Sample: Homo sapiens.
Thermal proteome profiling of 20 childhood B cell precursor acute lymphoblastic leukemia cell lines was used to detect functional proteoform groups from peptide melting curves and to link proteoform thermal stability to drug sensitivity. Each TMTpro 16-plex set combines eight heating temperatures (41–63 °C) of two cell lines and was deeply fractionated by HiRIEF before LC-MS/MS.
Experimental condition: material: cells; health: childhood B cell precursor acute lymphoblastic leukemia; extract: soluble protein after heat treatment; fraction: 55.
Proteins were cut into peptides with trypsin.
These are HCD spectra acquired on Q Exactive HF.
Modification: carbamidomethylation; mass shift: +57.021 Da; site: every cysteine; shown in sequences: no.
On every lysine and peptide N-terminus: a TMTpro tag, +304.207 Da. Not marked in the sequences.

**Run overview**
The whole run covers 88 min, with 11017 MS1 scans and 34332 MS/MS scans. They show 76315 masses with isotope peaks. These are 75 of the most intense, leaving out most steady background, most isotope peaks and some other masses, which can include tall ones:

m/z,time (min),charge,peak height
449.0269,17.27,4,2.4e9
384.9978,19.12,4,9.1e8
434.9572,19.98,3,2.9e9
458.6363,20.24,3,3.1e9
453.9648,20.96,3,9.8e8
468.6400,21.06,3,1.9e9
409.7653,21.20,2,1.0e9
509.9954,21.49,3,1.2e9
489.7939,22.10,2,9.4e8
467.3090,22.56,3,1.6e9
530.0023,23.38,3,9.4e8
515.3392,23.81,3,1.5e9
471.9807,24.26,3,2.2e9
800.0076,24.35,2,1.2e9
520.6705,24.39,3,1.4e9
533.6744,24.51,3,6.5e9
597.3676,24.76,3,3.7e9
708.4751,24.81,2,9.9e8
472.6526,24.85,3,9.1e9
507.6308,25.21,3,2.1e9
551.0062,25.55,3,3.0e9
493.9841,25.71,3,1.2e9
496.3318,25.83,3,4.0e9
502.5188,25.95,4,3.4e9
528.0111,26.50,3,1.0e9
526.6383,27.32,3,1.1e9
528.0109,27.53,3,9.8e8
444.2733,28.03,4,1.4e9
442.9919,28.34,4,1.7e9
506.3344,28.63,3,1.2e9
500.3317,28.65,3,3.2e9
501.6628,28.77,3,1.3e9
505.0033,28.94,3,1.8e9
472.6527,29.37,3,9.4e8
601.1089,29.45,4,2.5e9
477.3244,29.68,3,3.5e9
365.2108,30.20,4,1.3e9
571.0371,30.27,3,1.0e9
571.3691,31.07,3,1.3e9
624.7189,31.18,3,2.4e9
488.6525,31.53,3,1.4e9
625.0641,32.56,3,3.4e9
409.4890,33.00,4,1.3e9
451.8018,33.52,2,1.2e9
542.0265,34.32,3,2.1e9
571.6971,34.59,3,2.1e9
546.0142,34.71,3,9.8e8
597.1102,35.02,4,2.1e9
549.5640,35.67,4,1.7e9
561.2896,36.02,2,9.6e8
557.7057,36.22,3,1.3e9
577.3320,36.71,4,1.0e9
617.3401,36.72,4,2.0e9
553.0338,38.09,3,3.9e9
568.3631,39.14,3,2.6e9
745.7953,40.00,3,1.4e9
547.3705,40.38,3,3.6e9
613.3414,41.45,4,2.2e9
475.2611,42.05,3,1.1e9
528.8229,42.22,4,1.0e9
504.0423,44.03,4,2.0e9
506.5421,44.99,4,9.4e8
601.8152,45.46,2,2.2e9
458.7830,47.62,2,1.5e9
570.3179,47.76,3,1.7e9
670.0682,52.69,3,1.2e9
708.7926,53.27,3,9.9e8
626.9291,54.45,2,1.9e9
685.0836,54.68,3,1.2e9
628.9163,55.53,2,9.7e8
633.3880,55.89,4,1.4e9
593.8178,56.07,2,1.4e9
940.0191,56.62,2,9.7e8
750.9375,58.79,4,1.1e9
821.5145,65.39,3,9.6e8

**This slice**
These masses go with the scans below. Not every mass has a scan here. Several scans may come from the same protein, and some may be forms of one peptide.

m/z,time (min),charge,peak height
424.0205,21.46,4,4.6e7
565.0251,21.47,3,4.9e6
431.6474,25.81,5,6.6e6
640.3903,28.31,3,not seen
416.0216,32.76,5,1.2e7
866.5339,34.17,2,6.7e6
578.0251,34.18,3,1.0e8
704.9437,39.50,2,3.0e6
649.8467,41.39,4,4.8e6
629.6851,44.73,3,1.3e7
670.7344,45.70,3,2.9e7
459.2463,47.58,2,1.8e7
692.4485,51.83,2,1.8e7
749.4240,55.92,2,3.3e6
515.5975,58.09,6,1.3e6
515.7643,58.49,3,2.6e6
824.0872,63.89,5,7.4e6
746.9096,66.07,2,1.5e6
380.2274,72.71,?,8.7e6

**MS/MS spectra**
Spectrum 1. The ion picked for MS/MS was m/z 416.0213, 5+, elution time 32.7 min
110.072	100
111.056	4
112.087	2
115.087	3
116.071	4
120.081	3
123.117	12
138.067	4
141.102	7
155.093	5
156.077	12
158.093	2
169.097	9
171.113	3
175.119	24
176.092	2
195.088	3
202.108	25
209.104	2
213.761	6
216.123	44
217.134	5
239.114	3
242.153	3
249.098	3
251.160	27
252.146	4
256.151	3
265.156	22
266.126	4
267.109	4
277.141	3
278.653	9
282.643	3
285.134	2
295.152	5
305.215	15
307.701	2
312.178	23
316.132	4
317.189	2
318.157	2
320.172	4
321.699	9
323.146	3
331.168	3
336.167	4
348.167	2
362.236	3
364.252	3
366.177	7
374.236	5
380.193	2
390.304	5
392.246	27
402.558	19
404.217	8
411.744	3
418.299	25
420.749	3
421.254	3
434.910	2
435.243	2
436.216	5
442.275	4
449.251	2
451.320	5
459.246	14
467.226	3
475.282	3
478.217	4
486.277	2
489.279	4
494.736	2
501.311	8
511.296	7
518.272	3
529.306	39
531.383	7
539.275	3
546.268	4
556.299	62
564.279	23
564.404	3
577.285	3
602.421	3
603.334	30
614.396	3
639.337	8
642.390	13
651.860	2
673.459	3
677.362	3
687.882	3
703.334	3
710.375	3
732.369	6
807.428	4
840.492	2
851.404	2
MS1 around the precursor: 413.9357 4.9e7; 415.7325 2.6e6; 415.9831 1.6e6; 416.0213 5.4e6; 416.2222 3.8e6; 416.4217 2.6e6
Fragment assignments:
| m/z | ion |
|---|---|
| 175.119 | y1+ +R |
| 312.178 | y2+ +H |
| 459.246 | y3+ +F |
| 556.299 | y4+ +P |
| 278.653 | y4++ |
| 703.334 | y5+ +M[Oxidation] |
| 436.216 | y7++ +PA |
| 392.246 | b1+ +S |
| 529.306 | b2+ +H |
| 265.156 | b2++ |
| 642.390 | b3+ +L |
| 321.699 | b3++ |
| 840.492 | b5+ +PT |
| 420.749 | b5++ |
| 489.279 | b6++ +H |
| 603.334 | b8++ +LD |
| 402.558 | b8+++ |
| 651.860 | b9++ +P |
| 434.910 | b9+++ |
| 158.093 | y1-NH3+ |
| 295.152 | y2-NH3+ |
| 539.275 | y4-NH3+ |
| 639.337 | y5-CH4SO+ |
| 710.375 | y6-CH4SO+ |
| 807.428 | y7-CH4SO+ |
| 404.217 | y7-CH4SO++ |
| 511.296 | b2-H2O+ |
| 256.151 | b2-H2O++ |
| 411.744 | b5-H2O++ |
| 364.252 | a1+ |
| 501.311 | a2+ |
| 614.396 | a3+ |
| 141.102 | internal PA-CO |
| 169.097 | internal PA |
| 239.114 | internal TH |
| 285.134 | internal FH |
| 316.132 | internal PAM[Oxidation] |
| 318.157 | internal PTH-H2O |
| 336.167 | internal PTH |
| 366.177 | internal HLD |
| 449.251 | internal HLPT |
| 467.226 | internal THLD |
| 564.279 | internal PTHLD |
| 110.072 | Imm-H |
| 112.087 | Imm-R-NH3 |
| 120.081 | Imm-F |
| 305.215 | intact tag |
| 421.254 | b5++ M+1 |
| 435.243 | b9+++ M+1 |
Interpretation: SHLPTHLDPAM[Oxidation]PFHR, high, 99%

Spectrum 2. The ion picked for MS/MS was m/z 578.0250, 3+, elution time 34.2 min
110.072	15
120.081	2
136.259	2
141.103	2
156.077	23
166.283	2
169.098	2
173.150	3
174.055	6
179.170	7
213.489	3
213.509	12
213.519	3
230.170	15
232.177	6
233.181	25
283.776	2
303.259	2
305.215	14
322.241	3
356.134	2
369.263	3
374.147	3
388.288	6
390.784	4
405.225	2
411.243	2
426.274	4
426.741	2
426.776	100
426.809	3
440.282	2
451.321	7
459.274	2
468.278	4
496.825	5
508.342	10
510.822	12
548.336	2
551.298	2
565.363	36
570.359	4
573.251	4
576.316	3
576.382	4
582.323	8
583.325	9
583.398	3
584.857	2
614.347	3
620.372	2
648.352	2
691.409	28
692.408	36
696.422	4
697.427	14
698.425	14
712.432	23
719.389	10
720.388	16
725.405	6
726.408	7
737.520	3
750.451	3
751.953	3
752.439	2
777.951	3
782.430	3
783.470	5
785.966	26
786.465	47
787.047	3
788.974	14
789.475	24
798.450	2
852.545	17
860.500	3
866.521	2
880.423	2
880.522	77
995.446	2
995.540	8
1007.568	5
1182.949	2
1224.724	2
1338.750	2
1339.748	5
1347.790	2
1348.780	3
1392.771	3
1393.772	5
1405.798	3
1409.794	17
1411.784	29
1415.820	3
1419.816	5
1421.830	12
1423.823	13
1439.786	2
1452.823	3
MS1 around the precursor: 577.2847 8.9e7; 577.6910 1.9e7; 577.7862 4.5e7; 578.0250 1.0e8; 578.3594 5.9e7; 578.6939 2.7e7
Fragment assignments:
| m/z | ion |
|---|---|
| 451.321 | y1+ +K |
| 508.342 | y2+ +G |
| 565.363 | y3+ +G |
| 712.432 | y4+ +F |
| 783.470 | y5+ +A |
| 880.522 | y6+ +P |
| 737.520 | b1+ +K |
| 369.263 | b1++ |
| 852.545 | b2+ +D |
| 426.776 | b2++ |
| 510.822 | b4++ +PA |
| 1224.724 | b6+ +FG |
| 548.336 | y3-NH3+ |
| 120.081 | Imm-F |
| 305.215 | intact tag |
Interpretation: KDPAFGGK, high, 99%

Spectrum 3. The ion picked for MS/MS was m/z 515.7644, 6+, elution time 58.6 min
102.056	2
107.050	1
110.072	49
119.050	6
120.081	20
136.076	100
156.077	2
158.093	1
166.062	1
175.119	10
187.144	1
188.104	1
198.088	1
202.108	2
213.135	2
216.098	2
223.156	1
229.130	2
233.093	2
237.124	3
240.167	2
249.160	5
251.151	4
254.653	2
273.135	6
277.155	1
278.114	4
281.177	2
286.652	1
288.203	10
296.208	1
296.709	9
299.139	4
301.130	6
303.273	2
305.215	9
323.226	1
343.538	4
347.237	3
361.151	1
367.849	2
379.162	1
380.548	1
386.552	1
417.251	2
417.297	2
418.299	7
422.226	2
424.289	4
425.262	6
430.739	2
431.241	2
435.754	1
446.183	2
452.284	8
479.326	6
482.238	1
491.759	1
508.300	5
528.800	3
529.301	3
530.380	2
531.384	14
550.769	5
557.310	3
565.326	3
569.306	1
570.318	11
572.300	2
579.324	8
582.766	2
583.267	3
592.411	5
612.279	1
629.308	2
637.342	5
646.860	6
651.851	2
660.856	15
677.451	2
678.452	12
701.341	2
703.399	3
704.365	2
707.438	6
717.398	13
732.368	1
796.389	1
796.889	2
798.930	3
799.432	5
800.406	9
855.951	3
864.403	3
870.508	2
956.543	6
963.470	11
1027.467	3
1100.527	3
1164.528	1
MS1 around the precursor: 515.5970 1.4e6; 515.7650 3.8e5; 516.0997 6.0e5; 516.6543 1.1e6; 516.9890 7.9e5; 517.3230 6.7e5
Fragment assignments:
| m/z | ion |
|---|---|
| 175.119 | y1+ +R |
| 288.203 | y2+ +L |
| 425.262 | y3+ +H |
| 213.135 | y3++ |
| 572.300 | y4+ +M[Oxidation] |
| 286.652 | y4++ |
| 701.341 | y5+ +E |
| 864.403 | y6+ +Y |
| 1027.467 | y7+ +Y |
| 1164.528 | y8+ +H |
| 582.766 | y8++ |
| 452.284 | b1+ +F |
| 704.365 | b3+ +HD |
| 430.739 | b4++ +R |
| 528.800 | b6++ +PV |
| 579.324 | b7++ +T |
| 386.552 | b7+++ |
| 660.856 | b8++ +Y |
| 717.398 | b9++ +L |
| 798.930 | b10++ +Y |
| 855.951 | b11++ +N |
| 158.093 | y1-NH3+ |
| 508.300 | y4-CH4SO+ |
| 254.653 | y4-CH4SO++ |
| 637.342 | y5-CH4SO+ |
| 800.406 | y6-CH4SO+ |
| 963.470 | y7-CH4SO+ |
| 1100.527 | y8-CH4SO+ |
| 550.769 | y8-CH4SO++ |
| 422.226 | b4-NH3++ |
| 570.318 | b7-H2O++ |
| 651.851 | b8-H2O++ |
| 424.289 | a1+ |
| 188.104 | internal NT-CO |
| 198.088 | internal NT-H2O |
| 216.098 | internal NT |
| 223.156 | internal LH-CO |
| 249.160 | internal YL-CO |
| 251.151 | internal LH |
| 273.135 | internal HY-CO |
| 277.155 | internal YL |
| 278.114 | internal YN |
| 301.130 | internal HY |
| 361.151 | internal YNT-H2O |
| 379.162 | internal YNT |
| 102.056 | Imm-E |
| 110.072 | Imm-H |
| 120.081 | Imm-F |
| 136.076 | Imm-Y |
| 305.215 | intact tag |
| 431.241 | b4++ M+1 |
| 529.301 | b6++ M+1 |
| 583.267 | y8++ M+1 |
| 799.432 | b10++ M+1 |
Interpretation: FHDRPVTYLYNTLHYYEM[Oxidation]HLR at M+1, high, 99%

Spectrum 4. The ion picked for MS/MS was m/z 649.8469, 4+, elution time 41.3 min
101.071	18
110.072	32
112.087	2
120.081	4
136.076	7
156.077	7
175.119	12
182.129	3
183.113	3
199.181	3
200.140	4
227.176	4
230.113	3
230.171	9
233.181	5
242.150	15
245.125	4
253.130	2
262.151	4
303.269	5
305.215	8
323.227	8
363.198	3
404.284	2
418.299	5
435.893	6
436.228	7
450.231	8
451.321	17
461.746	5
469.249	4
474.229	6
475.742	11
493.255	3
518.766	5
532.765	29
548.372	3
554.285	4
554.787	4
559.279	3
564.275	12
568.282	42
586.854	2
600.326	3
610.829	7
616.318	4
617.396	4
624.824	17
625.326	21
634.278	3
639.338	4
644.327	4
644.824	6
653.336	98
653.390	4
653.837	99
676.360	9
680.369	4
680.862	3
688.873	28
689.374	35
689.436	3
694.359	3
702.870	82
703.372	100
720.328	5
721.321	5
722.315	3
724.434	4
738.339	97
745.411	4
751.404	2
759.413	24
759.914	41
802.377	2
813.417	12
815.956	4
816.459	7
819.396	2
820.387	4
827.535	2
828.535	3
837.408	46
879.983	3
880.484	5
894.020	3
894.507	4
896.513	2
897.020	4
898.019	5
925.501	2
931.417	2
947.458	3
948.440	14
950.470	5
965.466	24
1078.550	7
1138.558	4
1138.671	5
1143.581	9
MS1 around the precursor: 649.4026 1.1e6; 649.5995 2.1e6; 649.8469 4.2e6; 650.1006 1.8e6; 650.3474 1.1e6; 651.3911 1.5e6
Fragment assignments:
| m/z | ion |
|---|---|
| 175.119 | y1+ +R |
| 262.151 | y2+ +S |
| 363.198 | y3+ +T |
| 450.231 | y4+ +S |
| 564.275 | y5+ +N |
| 738.339 | y7+ +SS |
| 837.408 | y8+ +V |
| 965.466 | y9+ +Q |
| 1078.550 | y10+ +L |
| 676.360 | b3+ +NQE |
| 813.417 | b4+ +H |
| 950.470 | b5+ +H |
| 475.742 | b5++ |
| 532.765 | b6++ +N |
| 568.282 | b7++ +A |
| 624.824 | b8++ +L |
| 653.336 | b9++ +G |
| 435.893 | b9+++ |
| 702.870 | b10++ +V |
| 759.413 | b11++ +I |
| 815.956 | b12++ +L |
| 879.983 | b13++ +Q |
| 245.125 | y2-NH3+ |
| 634.278 | y6-NH3+ |
| 720.328 | y7-H2O+ |
| 819.396 | y8-H2O+ |
| 820.387 | y8-NH3+ |
| 947.458 | y9-H2O+ |
| 948.440 | y9-NH3+ |
| 474.229 | y9-H2O++ |
| 559.279 | b7-H2O++ |
| 644.327 | b9-H2O++ |
| 644.824 | b9-NH3++ |
| 694.359 | b10-NH3++ |
| 199.181 | internal IL-CO |
| 227.176 | internal IL |
| 242.150 | internal LQ |
| 436.228 | internal HNAL |
| 101.071 | Imm-Q |
| 110.072 | Imm-H |
| 112.087 | Imm-R-NH3 |
| 305.215 | intact tag |
| 625.326 | b8++ M+1 |
| 653.837 | b9++ M+1 |
| 703.372 | b10++ M+1 |
| 759.914 | b11++ M+1 |
| 816.459 | b12++ M+1 |
| 880.484 | b13++ M+1 |
Interpretation: NQEHHNALGVILQVSSNSTSR at M+1, high, 99%

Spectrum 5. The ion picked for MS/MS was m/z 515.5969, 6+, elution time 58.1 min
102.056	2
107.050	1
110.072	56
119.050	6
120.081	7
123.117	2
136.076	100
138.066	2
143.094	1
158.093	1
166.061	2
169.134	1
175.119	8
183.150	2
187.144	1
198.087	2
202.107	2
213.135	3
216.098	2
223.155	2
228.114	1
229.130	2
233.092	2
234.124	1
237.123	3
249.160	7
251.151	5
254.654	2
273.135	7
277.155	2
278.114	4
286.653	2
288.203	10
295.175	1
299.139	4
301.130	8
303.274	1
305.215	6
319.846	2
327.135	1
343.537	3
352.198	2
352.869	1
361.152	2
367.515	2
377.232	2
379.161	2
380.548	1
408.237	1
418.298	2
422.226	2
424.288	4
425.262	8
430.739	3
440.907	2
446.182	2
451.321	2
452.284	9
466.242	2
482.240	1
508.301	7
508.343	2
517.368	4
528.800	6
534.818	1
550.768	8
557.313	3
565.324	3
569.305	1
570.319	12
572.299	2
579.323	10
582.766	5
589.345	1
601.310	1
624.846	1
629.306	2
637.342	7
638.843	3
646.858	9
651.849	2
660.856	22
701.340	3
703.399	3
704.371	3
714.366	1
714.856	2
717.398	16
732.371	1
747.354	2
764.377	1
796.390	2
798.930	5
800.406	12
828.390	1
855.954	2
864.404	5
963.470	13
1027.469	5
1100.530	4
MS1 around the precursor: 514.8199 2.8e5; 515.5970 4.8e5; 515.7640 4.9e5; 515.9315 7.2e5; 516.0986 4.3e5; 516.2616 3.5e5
Fragment assignments:
| m/z | ion |
|---|---|
| 175.119 | y1+ +R |
| 288.203 | y2+ +L |
| 425.262 | y3+ +H |
| 213.135 | y3++ |
| 572.299 | y4+ +M[Oxidation] |
| 286.653 | y4++ |
| 701.340 | y5+ +E |
| 864.404 | y6+ +Y |
| 1027.469 | y7+ +Y |
| 582.766 | y8++ +H |
| 828.390 | y12++ |
| 452.284 | b1+ +F |
| 589.345 | b2+ +H |
| 295.175 | b2++ |
| 704.371 | b3+ +D |
| 430.739 | b4++ +R |
| 319.846 | b5+++ +P |
| 528.800 | b6++ +V |
| 352.869 | b6+++ |
| 579.323 | b7++ +T |
| 660.856 | b8++ +Y |
| 440.907 | b8+++ |
| 717.398 | b9++ +L |
| 798.930 | b10++ +Y |
| 855.954 | b11++ +N |
| 158.093 | y1-NH3+ |
| 408.237 | y3-NH3+ |
| 508.301 | y4-CH4SO+ |
| 254.654 | y4-CH4SO++ |
| 637.342 | y5-CH4SO+ |
| 800.406 | y6-CH4SO+ |
| 963.470 | y7-CH4SO+ |
| 1100.530 | y8-CH4SO+ |
| 550.768 | y8-CH4SO++ |
| 796.390 | y12-CH4SO++ |
| 422.226 | b4-NH3++ |
| 570.319 | b7-H2O++ |
| 651.849 | b8-H2O++ |
| 424.288 | a1+ |
| 198.087 | internal NT-H2O |
| 216.098 | internal NT |
| 223.155 | internal LH-CO |
| 249.160 | internal YL-CO |
| 251.151 | internal LH |
| 273.135 | internal HY-CO |
| 277.155 | internal YL |
| 278.114 | internal YN |
| 299.139 | internal YY-CO |
| 301.130 | internal HY |
| 327.135 | internal YY |
| 352.198 | internal TLH |
| 361.152 | internal YNT-H2O |
| 379.161 | internal YNT |
| 466.242 | internal NTLH |
| 102.056 | Imm-E |
| 110.072 | Imm-H |
| 120.081 | Imm-F |
| 136.076 | Imm-Y |
| 305.215 | intact tag |
Interpretation: FHDRPVTYLYNTLHYYEM[Oxidation]HLR, high, 99%

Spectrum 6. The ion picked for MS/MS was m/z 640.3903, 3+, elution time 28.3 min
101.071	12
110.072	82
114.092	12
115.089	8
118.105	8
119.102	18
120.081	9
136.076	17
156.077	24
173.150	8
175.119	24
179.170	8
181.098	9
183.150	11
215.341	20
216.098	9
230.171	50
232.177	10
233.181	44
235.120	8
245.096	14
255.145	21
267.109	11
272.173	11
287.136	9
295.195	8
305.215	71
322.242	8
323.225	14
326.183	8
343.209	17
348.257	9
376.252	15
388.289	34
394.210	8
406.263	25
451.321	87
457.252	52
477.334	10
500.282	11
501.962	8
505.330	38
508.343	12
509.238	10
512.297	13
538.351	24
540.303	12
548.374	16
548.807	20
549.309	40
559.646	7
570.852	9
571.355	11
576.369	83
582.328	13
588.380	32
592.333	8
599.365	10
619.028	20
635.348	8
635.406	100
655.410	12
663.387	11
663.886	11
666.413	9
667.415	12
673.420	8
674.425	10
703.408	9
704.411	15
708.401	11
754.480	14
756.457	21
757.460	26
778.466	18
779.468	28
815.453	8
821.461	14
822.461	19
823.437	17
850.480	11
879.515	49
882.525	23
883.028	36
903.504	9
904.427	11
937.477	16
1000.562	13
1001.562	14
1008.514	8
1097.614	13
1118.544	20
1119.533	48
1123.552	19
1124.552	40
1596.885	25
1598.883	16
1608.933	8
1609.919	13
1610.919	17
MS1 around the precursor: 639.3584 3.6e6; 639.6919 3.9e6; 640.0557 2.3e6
Fragment assignments: -
Interpretation: unidentified

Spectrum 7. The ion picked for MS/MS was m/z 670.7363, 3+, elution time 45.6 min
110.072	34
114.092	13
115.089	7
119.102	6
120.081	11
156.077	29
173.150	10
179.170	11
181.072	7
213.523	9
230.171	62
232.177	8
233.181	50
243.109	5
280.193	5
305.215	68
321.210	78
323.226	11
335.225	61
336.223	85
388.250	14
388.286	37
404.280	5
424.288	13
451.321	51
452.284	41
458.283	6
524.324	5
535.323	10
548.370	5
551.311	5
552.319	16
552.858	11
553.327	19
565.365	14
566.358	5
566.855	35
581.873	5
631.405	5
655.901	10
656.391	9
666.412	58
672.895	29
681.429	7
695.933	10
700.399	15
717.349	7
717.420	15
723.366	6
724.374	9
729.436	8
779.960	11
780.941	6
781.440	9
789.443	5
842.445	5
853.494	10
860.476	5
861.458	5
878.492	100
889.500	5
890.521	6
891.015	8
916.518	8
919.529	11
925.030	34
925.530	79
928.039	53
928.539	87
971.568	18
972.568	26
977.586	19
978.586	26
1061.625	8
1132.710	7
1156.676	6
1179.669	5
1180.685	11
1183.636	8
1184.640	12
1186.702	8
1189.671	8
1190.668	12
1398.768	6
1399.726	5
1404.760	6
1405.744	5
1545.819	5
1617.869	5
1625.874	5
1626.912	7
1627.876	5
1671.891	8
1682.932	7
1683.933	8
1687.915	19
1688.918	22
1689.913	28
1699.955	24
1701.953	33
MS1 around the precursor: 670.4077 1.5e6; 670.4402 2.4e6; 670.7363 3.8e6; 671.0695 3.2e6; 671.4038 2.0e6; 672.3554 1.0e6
Fragment assignments:
| m/z | ion |
|---|---|
| 451.321 | y1+ +K |
| 565.365 | y2+ +N |
| 666.412 | y3+ +T |
| 781.440 | y4+ +D |
| 878.492 | y5+ +P |
| 655.901 | y6++ +K |
| 729.436 | y7++ +F |
| 779.960 | y8++ +T |
| 452.284 | b1+ +F |
| 553.327 | b2+ +T |
| 700.399 | b3+ +F |
| 1132.710 | b4+ +K |
| 566.855 | b4++ |
| 672.895 | b6++ +PD |
| 860.476 | y5-H2O+ |
| 861.458 | y5-NH3+ |
| 535.323 | b2-H2O+ |
| 424.288 | a1+ |
| 681.429 | internal TFK |
| 120.081 | Imm-F |
| 305.215 | intact tag |
Interpretation: FTFKPDTNK, high, 99%

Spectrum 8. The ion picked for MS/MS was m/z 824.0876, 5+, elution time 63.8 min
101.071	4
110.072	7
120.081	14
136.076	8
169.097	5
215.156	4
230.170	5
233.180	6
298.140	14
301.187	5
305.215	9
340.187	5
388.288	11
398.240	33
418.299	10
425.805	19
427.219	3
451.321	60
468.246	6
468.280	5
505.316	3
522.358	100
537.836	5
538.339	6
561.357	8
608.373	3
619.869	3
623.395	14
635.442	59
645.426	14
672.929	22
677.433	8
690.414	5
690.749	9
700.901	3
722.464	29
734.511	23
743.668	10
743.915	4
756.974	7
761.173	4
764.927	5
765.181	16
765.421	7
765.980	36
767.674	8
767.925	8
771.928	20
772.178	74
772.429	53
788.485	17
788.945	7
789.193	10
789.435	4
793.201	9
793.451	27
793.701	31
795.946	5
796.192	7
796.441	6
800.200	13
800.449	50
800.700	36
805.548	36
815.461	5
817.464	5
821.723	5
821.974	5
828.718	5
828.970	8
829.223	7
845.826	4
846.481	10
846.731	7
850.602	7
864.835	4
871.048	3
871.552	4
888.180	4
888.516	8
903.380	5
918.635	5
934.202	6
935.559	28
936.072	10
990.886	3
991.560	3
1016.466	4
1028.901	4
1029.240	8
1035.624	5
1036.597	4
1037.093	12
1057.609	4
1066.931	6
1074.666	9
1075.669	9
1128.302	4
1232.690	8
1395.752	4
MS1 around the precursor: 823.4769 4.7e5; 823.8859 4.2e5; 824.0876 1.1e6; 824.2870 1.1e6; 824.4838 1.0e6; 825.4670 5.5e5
Fragment assignments:
| m/z | ion |
|---|---|
| 451.321 | y1+ +K |
| 522.358 | y2+ +A |
| 635.442 | y3+ +L |
| 734.511 | y4+ +V |
| 805.548 | y5+ +A |
| 918.635 | y6+ +I |
| 418.299 | b1+ +L |
| 850.602 | b2+ +K |
| 425.805 | b2++ |
| 623.395 | b6++ |
| 672.929 | b7++ +V |
| 722.464 | b8++ +V |
| 765.980 | b9++ +S |
| 871.048 | b11++ +PL |
| 888.180 | b20+++ |
| 990.886 | b23+++ +HGN |
| 1028.901 | b24+++ +N |
| 756.974 | b9-H2O++ |
| 340.187 | internal PLE |
| 427.219 | internal SPLE |
| 468.246 | internal PLEQ |
| 101.071 | Imm-Q |
| 110.072 | Imm-H |
| 305.215 | intact tag |
| 871.552 | b11++ M+1 |
| 888.516 | b20+++ M+1 |
| 1029.240 | b24+++ M+1 |
Interpretation: LKPPSNVVSPLEQALSQHGAHGNNLIAVLAK at M+1, fairly high, 95%

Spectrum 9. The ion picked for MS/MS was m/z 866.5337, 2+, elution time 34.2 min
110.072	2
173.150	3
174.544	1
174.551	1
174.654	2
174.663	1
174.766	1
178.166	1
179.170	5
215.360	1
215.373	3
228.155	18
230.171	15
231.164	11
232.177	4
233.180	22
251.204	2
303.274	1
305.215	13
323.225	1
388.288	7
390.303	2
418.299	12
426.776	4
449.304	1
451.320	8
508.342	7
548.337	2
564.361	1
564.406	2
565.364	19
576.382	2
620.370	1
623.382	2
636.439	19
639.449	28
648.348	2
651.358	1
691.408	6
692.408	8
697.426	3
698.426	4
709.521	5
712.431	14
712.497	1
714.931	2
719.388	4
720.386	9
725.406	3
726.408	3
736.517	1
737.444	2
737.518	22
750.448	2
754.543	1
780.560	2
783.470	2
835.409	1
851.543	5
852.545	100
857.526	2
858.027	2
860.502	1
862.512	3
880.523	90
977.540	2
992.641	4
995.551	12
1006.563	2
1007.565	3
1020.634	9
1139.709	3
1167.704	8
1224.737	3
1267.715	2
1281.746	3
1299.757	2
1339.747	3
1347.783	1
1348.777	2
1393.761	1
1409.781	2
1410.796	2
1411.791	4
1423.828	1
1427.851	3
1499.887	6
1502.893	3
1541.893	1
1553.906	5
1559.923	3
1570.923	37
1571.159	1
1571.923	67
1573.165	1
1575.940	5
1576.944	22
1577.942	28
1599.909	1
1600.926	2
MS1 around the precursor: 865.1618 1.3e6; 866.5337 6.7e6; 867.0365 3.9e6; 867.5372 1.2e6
Same neutral mass as scan 2, at another charge and at about the same time. Recurring here: scan 2's b1+, b2+, y1+, y2+, y3+, y4+, y5+ and y6+.
Fragment assignments:
| m/z | ion |
|---|---|
| 451.320 | y1+ +K |
| 508.342 | y2+ +G |
| 565.364 | y3+ +G |
| 712.431 | y4+ +F |
| 783.470 | y5+ +A |
| 880.523 | y6+ +P |
| 995.551 | y7+ +D |
| 737.518 | b1+ +K |
| 852.545 | b2+ +D |
| 1020.634 | b4+ +PA |
| 1167.704 | b5+ +F |
| 1281.746 | b7+ +GG |
| 548.337 | y3-NH3+ |
| 977.540 | y7-H2O+ |
| 709.521 | a1+ |
| 992.641 | a4+ |
| 1139.709 | a5+ |
| 857.526 | precursor-H2O++ |
| 858.027 | precursor-NH3++ |
| 305.215 | intact tag |
Interpretation: KDPAFGGK, high, 99%

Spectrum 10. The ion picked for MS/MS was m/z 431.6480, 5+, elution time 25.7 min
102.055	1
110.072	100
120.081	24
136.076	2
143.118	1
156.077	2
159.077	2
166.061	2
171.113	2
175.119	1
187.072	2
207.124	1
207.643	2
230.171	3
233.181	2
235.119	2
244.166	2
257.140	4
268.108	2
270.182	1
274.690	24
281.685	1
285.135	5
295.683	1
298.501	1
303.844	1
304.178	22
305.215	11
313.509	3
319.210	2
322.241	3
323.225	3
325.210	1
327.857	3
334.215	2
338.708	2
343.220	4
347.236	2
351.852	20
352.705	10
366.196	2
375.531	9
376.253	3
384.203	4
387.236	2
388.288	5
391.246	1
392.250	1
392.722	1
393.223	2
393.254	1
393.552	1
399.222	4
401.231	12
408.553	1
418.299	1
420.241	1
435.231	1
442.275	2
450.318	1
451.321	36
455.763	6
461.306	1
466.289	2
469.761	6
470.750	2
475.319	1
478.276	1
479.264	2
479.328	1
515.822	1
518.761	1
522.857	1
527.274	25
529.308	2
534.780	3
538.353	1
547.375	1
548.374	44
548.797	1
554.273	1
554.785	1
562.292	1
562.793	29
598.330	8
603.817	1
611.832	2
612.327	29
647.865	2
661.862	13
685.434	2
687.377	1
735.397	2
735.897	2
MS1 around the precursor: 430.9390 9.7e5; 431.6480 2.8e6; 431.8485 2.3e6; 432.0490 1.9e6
Fragment assignments:
| m/z | ion |
|---|---|
| 451.321 | y1+ +K |
| 548.374 | y2+ +P |
| 274.690 | y2++ |
| 685.434 | y3+ +H |
| 343.220 | y3++ |
| 466.289 | y5++ +VF |
| 515.822 | y6++ +V |
| 295.683 | b2++ +RE |
| 352.705 | b3++ +N |
| 401.231 | b4++ +P |
| 469.761 | b5++ +H |
| 313.509 | b5+++ |
| 527.274 | b6++ +D |
| 351.852 | b6+++ |
| 562.793 | b7++ +A |
| 375.531 | b7+++ |
| 612.327 | b8++ +V |
| 408.553 | b8+++ |
| 661.862 | b9++ +V |
| 735.397 | b10++ +F |
| 687.377 | b3-NH3+ |
| 392.722 | b4-NH3++ |
| 518.761 | b6-NH3++ |
| 603.817 | b8-NH3++ |
| 143.118 | internal AV-CO |
| 159.077 | internal DA-CO |
| 171.113 | internal AV |
| 187.072 | internal DA |
| 207.124 | internal PH-CO |
| 235.119 | internal PH |
| 257.140 | internal FH-CO |
| 270.182 | internal AVV |
| 285.135 | internal FH |
| 384.203 | internal VFH |
| 102.055 | Imm-E |
| 110.072 | Imm-H |
| 120.081 | Imm-F |
| 305.215 | intact tag |
| 735.897 | b10++ M+1 |
Interpretation: RENPHDAVVFHPK, high, 99%

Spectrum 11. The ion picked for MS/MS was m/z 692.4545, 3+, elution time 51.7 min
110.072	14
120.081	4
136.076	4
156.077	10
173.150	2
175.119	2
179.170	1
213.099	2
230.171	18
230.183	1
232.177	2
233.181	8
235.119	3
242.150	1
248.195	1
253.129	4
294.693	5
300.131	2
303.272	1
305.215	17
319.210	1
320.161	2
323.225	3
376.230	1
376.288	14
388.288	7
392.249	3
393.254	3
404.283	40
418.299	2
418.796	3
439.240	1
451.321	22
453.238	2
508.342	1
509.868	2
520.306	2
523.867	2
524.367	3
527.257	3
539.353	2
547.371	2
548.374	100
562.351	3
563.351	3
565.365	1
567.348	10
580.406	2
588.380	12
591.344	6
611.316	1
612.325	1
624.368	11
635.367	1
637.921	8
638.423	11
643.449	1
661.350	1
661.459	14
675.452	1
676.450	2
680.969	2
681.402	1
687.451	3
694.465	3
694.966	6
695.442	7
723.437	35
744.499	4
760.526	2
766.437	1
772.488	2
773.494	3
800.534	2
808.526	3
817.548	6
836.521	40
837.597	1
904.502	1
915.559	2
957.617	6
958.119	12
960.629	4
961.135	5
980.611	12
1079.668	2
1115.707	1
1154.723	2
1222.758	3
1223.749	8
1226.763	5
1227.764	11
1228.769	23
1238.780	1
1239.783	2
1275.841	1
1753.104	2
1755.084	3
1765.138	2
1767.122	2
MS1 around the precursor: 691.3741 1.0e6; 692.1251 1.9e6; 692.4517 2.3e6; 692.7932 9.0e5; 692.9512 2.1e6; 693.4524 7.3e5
Fragment assignments:
| m/z | ion |
|---|---|
| 451.321 | y1+ +K |
| 588.380 | y2+ +H |
| 294.693 | y2++ |
| 687.451 | y3+ +V |
| 800.534 | y4+ +L |
| 915.559 | y5+ +D |
| 1238.780 | y8+ +PII |
| 404.283 | b1+ +V |
| 418.796 | b2++ +K |
| 523.867 | b4++ +PI |
| 580.406 | b5++ +I |
| 637.921 | b6++ +D |
| 694.465 | b7++ +L |
| 376.288 | a1+ |
| 643.449 | internal KPI |
| 110.072 | Imm-H |
| 305.215 | intact tag |
| 524.367 | b4++ M+1 |
| 638.423 | b6++ M+1 |
| 694.966 | b7++ M+1 |
| 1239.783 | y8+ M+1 |
Interpretation: VKPIIDLVHK at M+1, fairly high, 90%

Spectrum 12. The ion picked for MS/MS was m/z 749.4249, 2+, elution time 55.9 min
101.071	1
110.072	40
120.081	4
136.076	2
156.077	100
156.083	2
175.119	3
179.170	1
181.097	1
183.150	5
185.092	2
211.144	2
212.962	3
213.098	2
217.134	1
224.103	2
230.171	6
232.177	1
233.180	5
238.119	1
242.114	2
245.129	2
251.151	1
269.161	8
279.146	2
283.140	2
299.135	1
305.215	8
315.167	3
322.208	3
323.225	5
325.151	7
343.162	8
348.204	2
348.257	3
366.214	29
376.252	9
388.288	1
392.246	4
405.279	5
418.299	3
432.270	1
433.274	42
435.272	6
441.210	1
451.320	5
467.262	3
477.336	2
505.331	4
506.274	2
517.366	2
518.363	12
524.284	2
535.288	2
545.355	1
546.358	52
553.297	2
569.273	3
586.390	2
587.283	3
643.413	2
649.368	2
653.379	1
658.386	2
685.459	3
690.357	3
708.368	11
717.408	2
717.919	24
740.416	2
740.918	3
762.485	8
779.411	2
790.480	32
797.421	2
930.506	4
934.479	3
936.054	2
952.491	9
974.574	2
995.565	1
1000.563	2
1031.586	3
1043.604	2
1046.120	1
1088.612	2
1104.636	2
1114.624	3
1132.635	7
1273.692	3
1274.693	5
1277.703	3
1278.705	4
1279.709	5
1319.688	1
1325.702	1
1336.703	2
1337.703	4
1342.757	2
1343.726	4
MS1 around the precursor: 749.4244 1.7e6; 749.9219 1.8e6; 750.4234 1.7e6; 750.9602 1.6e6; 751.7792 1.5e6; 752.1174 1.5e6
Fragment assignments:
| m/z | ion |
|---|---|
| 156.077 | y1+ +H |
| 269.161 | y2+ +L |
| 366.214 | y3+ +P |
| 467.262 | y4+ +T |
| 524.284 | y5+ +G |
| 708.368 | y7+ +PS |
| 952.491 | y9+ +PF |
| 433.274 | b1+ +Q |
| 546.358 | b2+ +I |
| 643.413 | b3+ +P |
| 790.480 | b4+ +F |
| 974.574 | b6+ +PS |
| 1031.586 | b7+ +G |
| 1132.635 | b8+ +T |
| 251.151 | y2-H2O+ |
| 348.204 | y3-H2O+ |
| 506.274 | y5-H2O+ |
| 690.357 | y7-H2O+ |
| 934.479 | y9-H2O+ |
| 1114.624 | b8-H2O+ |
| 405.279 | a1+ |
| 518.363 | a2+ |
| 762.485 | a4+ |
| 1104.636 | a8+ |
| 740.416 | precursor-H2O++ |
| 183.150 | internal IP-CO |
| 185.092 | internal PS |
| 211.144 | internal IP |
| 217.134 | internal PF-CO |
| 224.103 | internal PSG-H2O |
| 242.114 | internal PSG |
| 245.129 | internal PF |
| 343.162 | internal PSGT |
| 553.297 | internal PSGTPL |
| 587.283 | internal PFPSGT |
| 101.071 | Imm-Q |
| 110.072 | Imm-H |
| 120.081 | Imm-F |
| 305.215 | intact tag |
| 740.918 | precursor-H2O++ M+1 |
Interpretation: QIPFPSGTPLH, high, 99%

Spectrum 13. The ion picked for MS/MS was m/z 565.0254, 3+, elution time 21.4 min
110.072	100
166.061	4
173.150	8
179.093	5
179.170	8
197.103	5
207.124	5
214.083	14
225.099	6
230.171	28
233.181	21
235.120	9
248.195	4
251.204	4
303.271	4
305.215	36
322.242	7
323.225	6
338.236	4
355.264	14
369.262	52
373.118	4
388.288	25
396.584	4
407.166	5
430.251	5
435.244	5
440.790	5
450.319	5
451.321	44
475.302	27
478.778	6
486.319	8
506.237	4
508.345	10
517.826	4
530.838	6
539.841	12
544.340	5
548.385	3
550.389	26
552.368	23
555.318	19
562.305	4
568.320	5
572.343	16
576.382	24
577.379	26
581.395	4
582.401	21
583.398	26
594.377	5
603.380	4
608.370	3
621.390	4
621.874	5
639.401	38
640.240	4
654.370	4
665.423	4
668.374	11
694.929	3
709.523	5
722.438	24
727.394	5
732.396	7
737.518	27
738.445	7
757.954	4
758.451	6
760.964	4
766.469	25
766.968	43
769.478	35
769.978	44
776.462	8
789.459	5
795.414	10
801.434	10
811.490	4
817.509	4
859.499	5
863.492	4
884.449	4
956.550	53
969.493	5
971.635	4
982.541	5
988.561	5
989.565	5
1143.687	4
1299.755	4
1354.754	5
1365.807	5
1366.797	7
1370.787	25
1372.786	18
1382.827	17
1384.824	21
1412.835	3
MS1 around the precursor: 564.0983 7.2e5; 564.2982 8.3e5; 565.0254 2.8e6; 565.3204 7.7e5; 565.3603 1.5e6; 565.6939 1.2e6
Fragment assignments:
| m/z | ion |
|---|---|
| 451.321 | y1+ +K |
| 550.389 | y2+ +V |
| 665.423 | y3+ +D |
| 722.438 | y4+ +G |
| 859.499 | y5+ +H |
| 430.251 | y5++ |
| 956.550 | y6+ +P |
| 478.778 | y6++ |
| 737.518 | b1+ +K |
| 369.262 | b1++ |
| 971.635 | b3+ +PH |
| 486.319 | b3++ |
| 1143.687 | b5+ +GD |
| 572.343 | b5++ |
| 621.874 | b6++ +V |
| 709.523 | a1+ |
| 407.166 | internal PHGD |
| 506.237 | internal PHGDV |
| 110.072 | Imm-H |
| 305.215 | intact tag |
Interpretation: KPHGDVK, high, 99%

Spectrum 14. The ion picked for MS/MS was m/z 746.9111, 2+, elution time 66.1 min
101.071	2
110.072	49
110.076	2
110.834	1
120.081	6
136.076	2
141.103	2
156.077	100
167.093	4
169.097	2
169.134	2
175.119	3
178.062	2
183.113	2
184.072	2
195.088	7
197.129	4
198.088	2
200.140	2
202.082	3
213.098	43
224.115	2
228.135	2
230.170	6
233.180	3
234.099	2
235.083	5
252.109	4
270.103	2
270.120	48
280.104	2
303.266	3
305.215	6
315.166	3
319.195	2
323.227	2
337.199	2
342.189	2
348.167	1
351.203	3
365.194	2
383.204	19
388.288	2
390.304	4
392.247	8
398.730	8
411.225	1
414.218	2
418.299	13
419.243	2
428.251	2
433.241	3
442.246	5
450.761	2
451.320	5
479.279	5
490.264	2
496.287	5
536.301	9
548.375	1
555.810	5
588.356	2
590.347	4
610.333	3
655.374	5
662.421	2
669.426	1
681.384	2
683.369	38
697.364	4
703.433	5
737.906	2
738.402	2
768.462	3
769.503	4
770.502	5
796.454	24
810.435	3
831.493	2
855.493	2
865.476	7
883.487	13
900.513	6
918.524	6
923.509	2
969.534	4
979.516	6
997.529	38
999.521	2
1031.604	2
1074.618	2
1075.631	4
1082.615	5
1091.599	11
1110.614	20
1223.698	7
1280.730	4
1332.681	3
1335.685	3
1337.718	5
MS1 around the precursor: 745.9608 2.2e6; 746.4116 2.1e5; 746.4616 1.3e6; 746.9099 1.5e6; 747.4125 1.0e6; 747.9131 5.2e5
Fragment assignments:
| m/z | ion |
|---|---|
| 156.077 | y1+ +H |
| 213.098 | y2+ +G |
| 270.120 | y3+ +G |
| 383.204 | y4+ +L |
| 496.287 | y5+ +L |
| 610.333 | y6+ +N |
| 697.364 | y7+ +S |
| 392.247 | b1+ +S |
| 479.279 | b2+ +S |
| 536.301 | b3+ +G |
| 683.369 | b4+ +F |
| 796.454 | b5+ +L |
| 883.487 | b6+ +S |
| 997.529 | b7+ +N |
| 1110.614 | b8+ +L |
| 1223.698 | b9+ +L |
| 1280.730 | b10+ +G |
| 195.088 | y2-H2O+ |
| 252.109 | y3-H2O+ |
| 365.194 | y4-H2O+ |
| 865.476 | b6-H2O+ |
| 979.516 | b7-H2O+ |
| 655.374 | a4+ |
| 768.462 | a5+ |
| 855.493 | a6+ |
| 969.534 | a7+ |
| 1082.615 | a8+ |
| 737.906 | precursor-H2O++ |
| 738.402 | precursor-NH3++ |
| 184.072 | internal SN-H2O |
| 200.140 | internal NL-CO |
| 202.082 | internal SN |
| 228.135 | internal NL |
| 315.166 | internal LSN |
| 428.251 | internal LSNL |
| 110.072 | Imm-H |
| 120.081 | Imm-F |
| 305.215 | intact tag |
Interpretation: SSGFLSNLLGGH, high, 99%

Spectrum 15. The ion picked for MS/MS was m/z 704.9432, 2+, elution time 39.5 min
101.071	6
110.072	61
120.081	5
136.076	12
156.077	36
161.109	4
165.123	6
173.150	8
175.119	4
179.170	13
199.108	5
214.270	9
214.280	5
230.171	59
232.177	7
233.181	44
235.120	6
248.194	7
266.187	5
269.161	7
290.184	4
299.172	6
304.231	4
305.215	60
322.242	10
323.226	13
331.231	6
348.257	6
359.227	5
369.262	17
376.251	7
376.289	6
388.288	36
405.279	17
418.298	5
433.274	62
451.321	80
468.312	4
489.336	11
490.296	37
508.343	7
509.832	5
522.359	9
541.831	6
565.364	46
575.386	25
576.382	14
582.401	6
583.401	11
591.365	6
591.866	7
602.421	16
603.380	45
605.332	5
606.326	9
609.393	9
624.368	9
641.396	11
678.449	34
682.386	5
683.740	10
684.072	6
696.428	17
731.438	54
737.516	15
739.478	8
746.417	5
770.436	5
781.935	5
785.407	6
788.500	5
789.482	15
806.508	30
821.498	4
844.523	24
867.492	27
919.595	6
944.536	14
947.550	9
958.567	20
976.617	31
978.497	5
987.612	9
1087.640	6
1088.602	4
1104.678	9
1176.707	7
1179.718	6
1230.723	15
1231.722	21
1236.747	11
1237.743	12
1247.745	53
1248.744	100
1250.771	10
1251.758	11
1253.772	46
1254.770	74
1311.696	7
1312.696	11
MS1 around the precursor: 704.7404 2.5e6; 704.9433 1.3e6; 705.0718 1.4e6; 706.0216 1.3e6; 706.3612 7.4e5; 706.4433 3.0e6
Fragment assignments:
| m/z | ion |
|---|---|
| 451.321 | y1+ +K |
| 565.364 | y2+ +N |
| 678.449 | y3+ +L |
| 806.508 | y4+ +Q |
| 919.595 | y5+ +I |
| 976.617 | y6+ +G |
| 433.274 | b1+ +Q |
| 490.296 | b2+ +G |
| 603.380 | b3+ +I |
| 731.438 | b4+ +Q |
| 844.523 | b5+ +L |
| 958.567 | b6+ +N |
| 788.500 | y4-H2O+ |
| 789.482 | y4-NH3+ |
| 405.279 | a1+ |
| 575.386 | a3+ |
| 696.428 | precursor-NH3++ |
| 299.172 | internal GIQ |
| 101.071 | Imm-Q |
| 305.215 | intact tag |
Interpretation: QGIQLNK, high, 99%

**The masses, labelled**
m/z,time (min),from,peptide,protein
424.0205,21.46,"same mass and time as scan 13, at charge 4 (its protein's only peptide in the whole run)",KPHGDVK,RALGAPA1 (rests on one peptide)
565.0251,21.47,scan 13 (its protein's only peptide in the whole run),KPHGDVK,RALGAPA1 (rests on one peptide)
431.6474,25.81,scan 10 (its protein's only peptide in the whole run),RENPHDAVVFHPK,HMBS (rests on one peptide)
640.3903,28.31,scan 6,not assigned,-
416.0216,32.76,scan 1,SHLPTHLDPAM[Oxidation]PFHR,NCOR1
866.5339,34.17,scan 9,KDPAFGGK,NCOR1
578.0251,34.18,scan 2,KDPAFGGK,NCOR1
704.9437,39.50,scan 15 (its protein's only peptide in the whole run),QGIQLNK,WAS (rests on one peptide)
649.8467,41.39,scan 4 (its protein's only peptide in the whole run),NQEHHNALGVILQVSSNSTSR at M+1,SKIC2 (rests on one peptide)
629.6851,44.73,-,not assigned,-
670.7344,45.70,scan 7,FTFKPDTNK,PUS7L
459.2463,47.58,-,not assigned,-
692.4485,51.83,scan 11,VKPIIDLVHK at M+1,NUP188
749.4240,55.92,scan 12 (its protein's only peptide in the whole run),QIPFPSGTPLH,AIMP1 (rests on one peptide)
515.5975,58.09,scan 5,FHDRPVTYLYNTLHYYEM[Oxidation]HLR,MED23
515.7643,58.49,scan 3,FHDRPVTYLYNTLHYYEM[Oxidation]HLR at M+1,MED23
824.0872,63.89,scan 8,LKPPSNVVSPLEQALSQHGAHGNNLIAVLAK at M+1,NUP188
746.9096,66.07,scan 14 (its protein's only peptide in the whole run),SSGFLSNLLGGH,RETREG1 (rests on one peptide)
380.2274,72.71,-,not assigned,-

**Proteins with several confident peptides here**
- Scans 1, 2 and 9: 2 peptides of Nuclear receptor corepressor 1 (NCOR1, O75376). These scans cover residues 145-152 and 1562-1576 of its 2440 residues.
- Scans 8 and 11: 2 peptides of Nucleoporin NUP188 (NUP188, Q5SRE5). These scans cover residues 565-574 and 827-857 of its 1749 residues.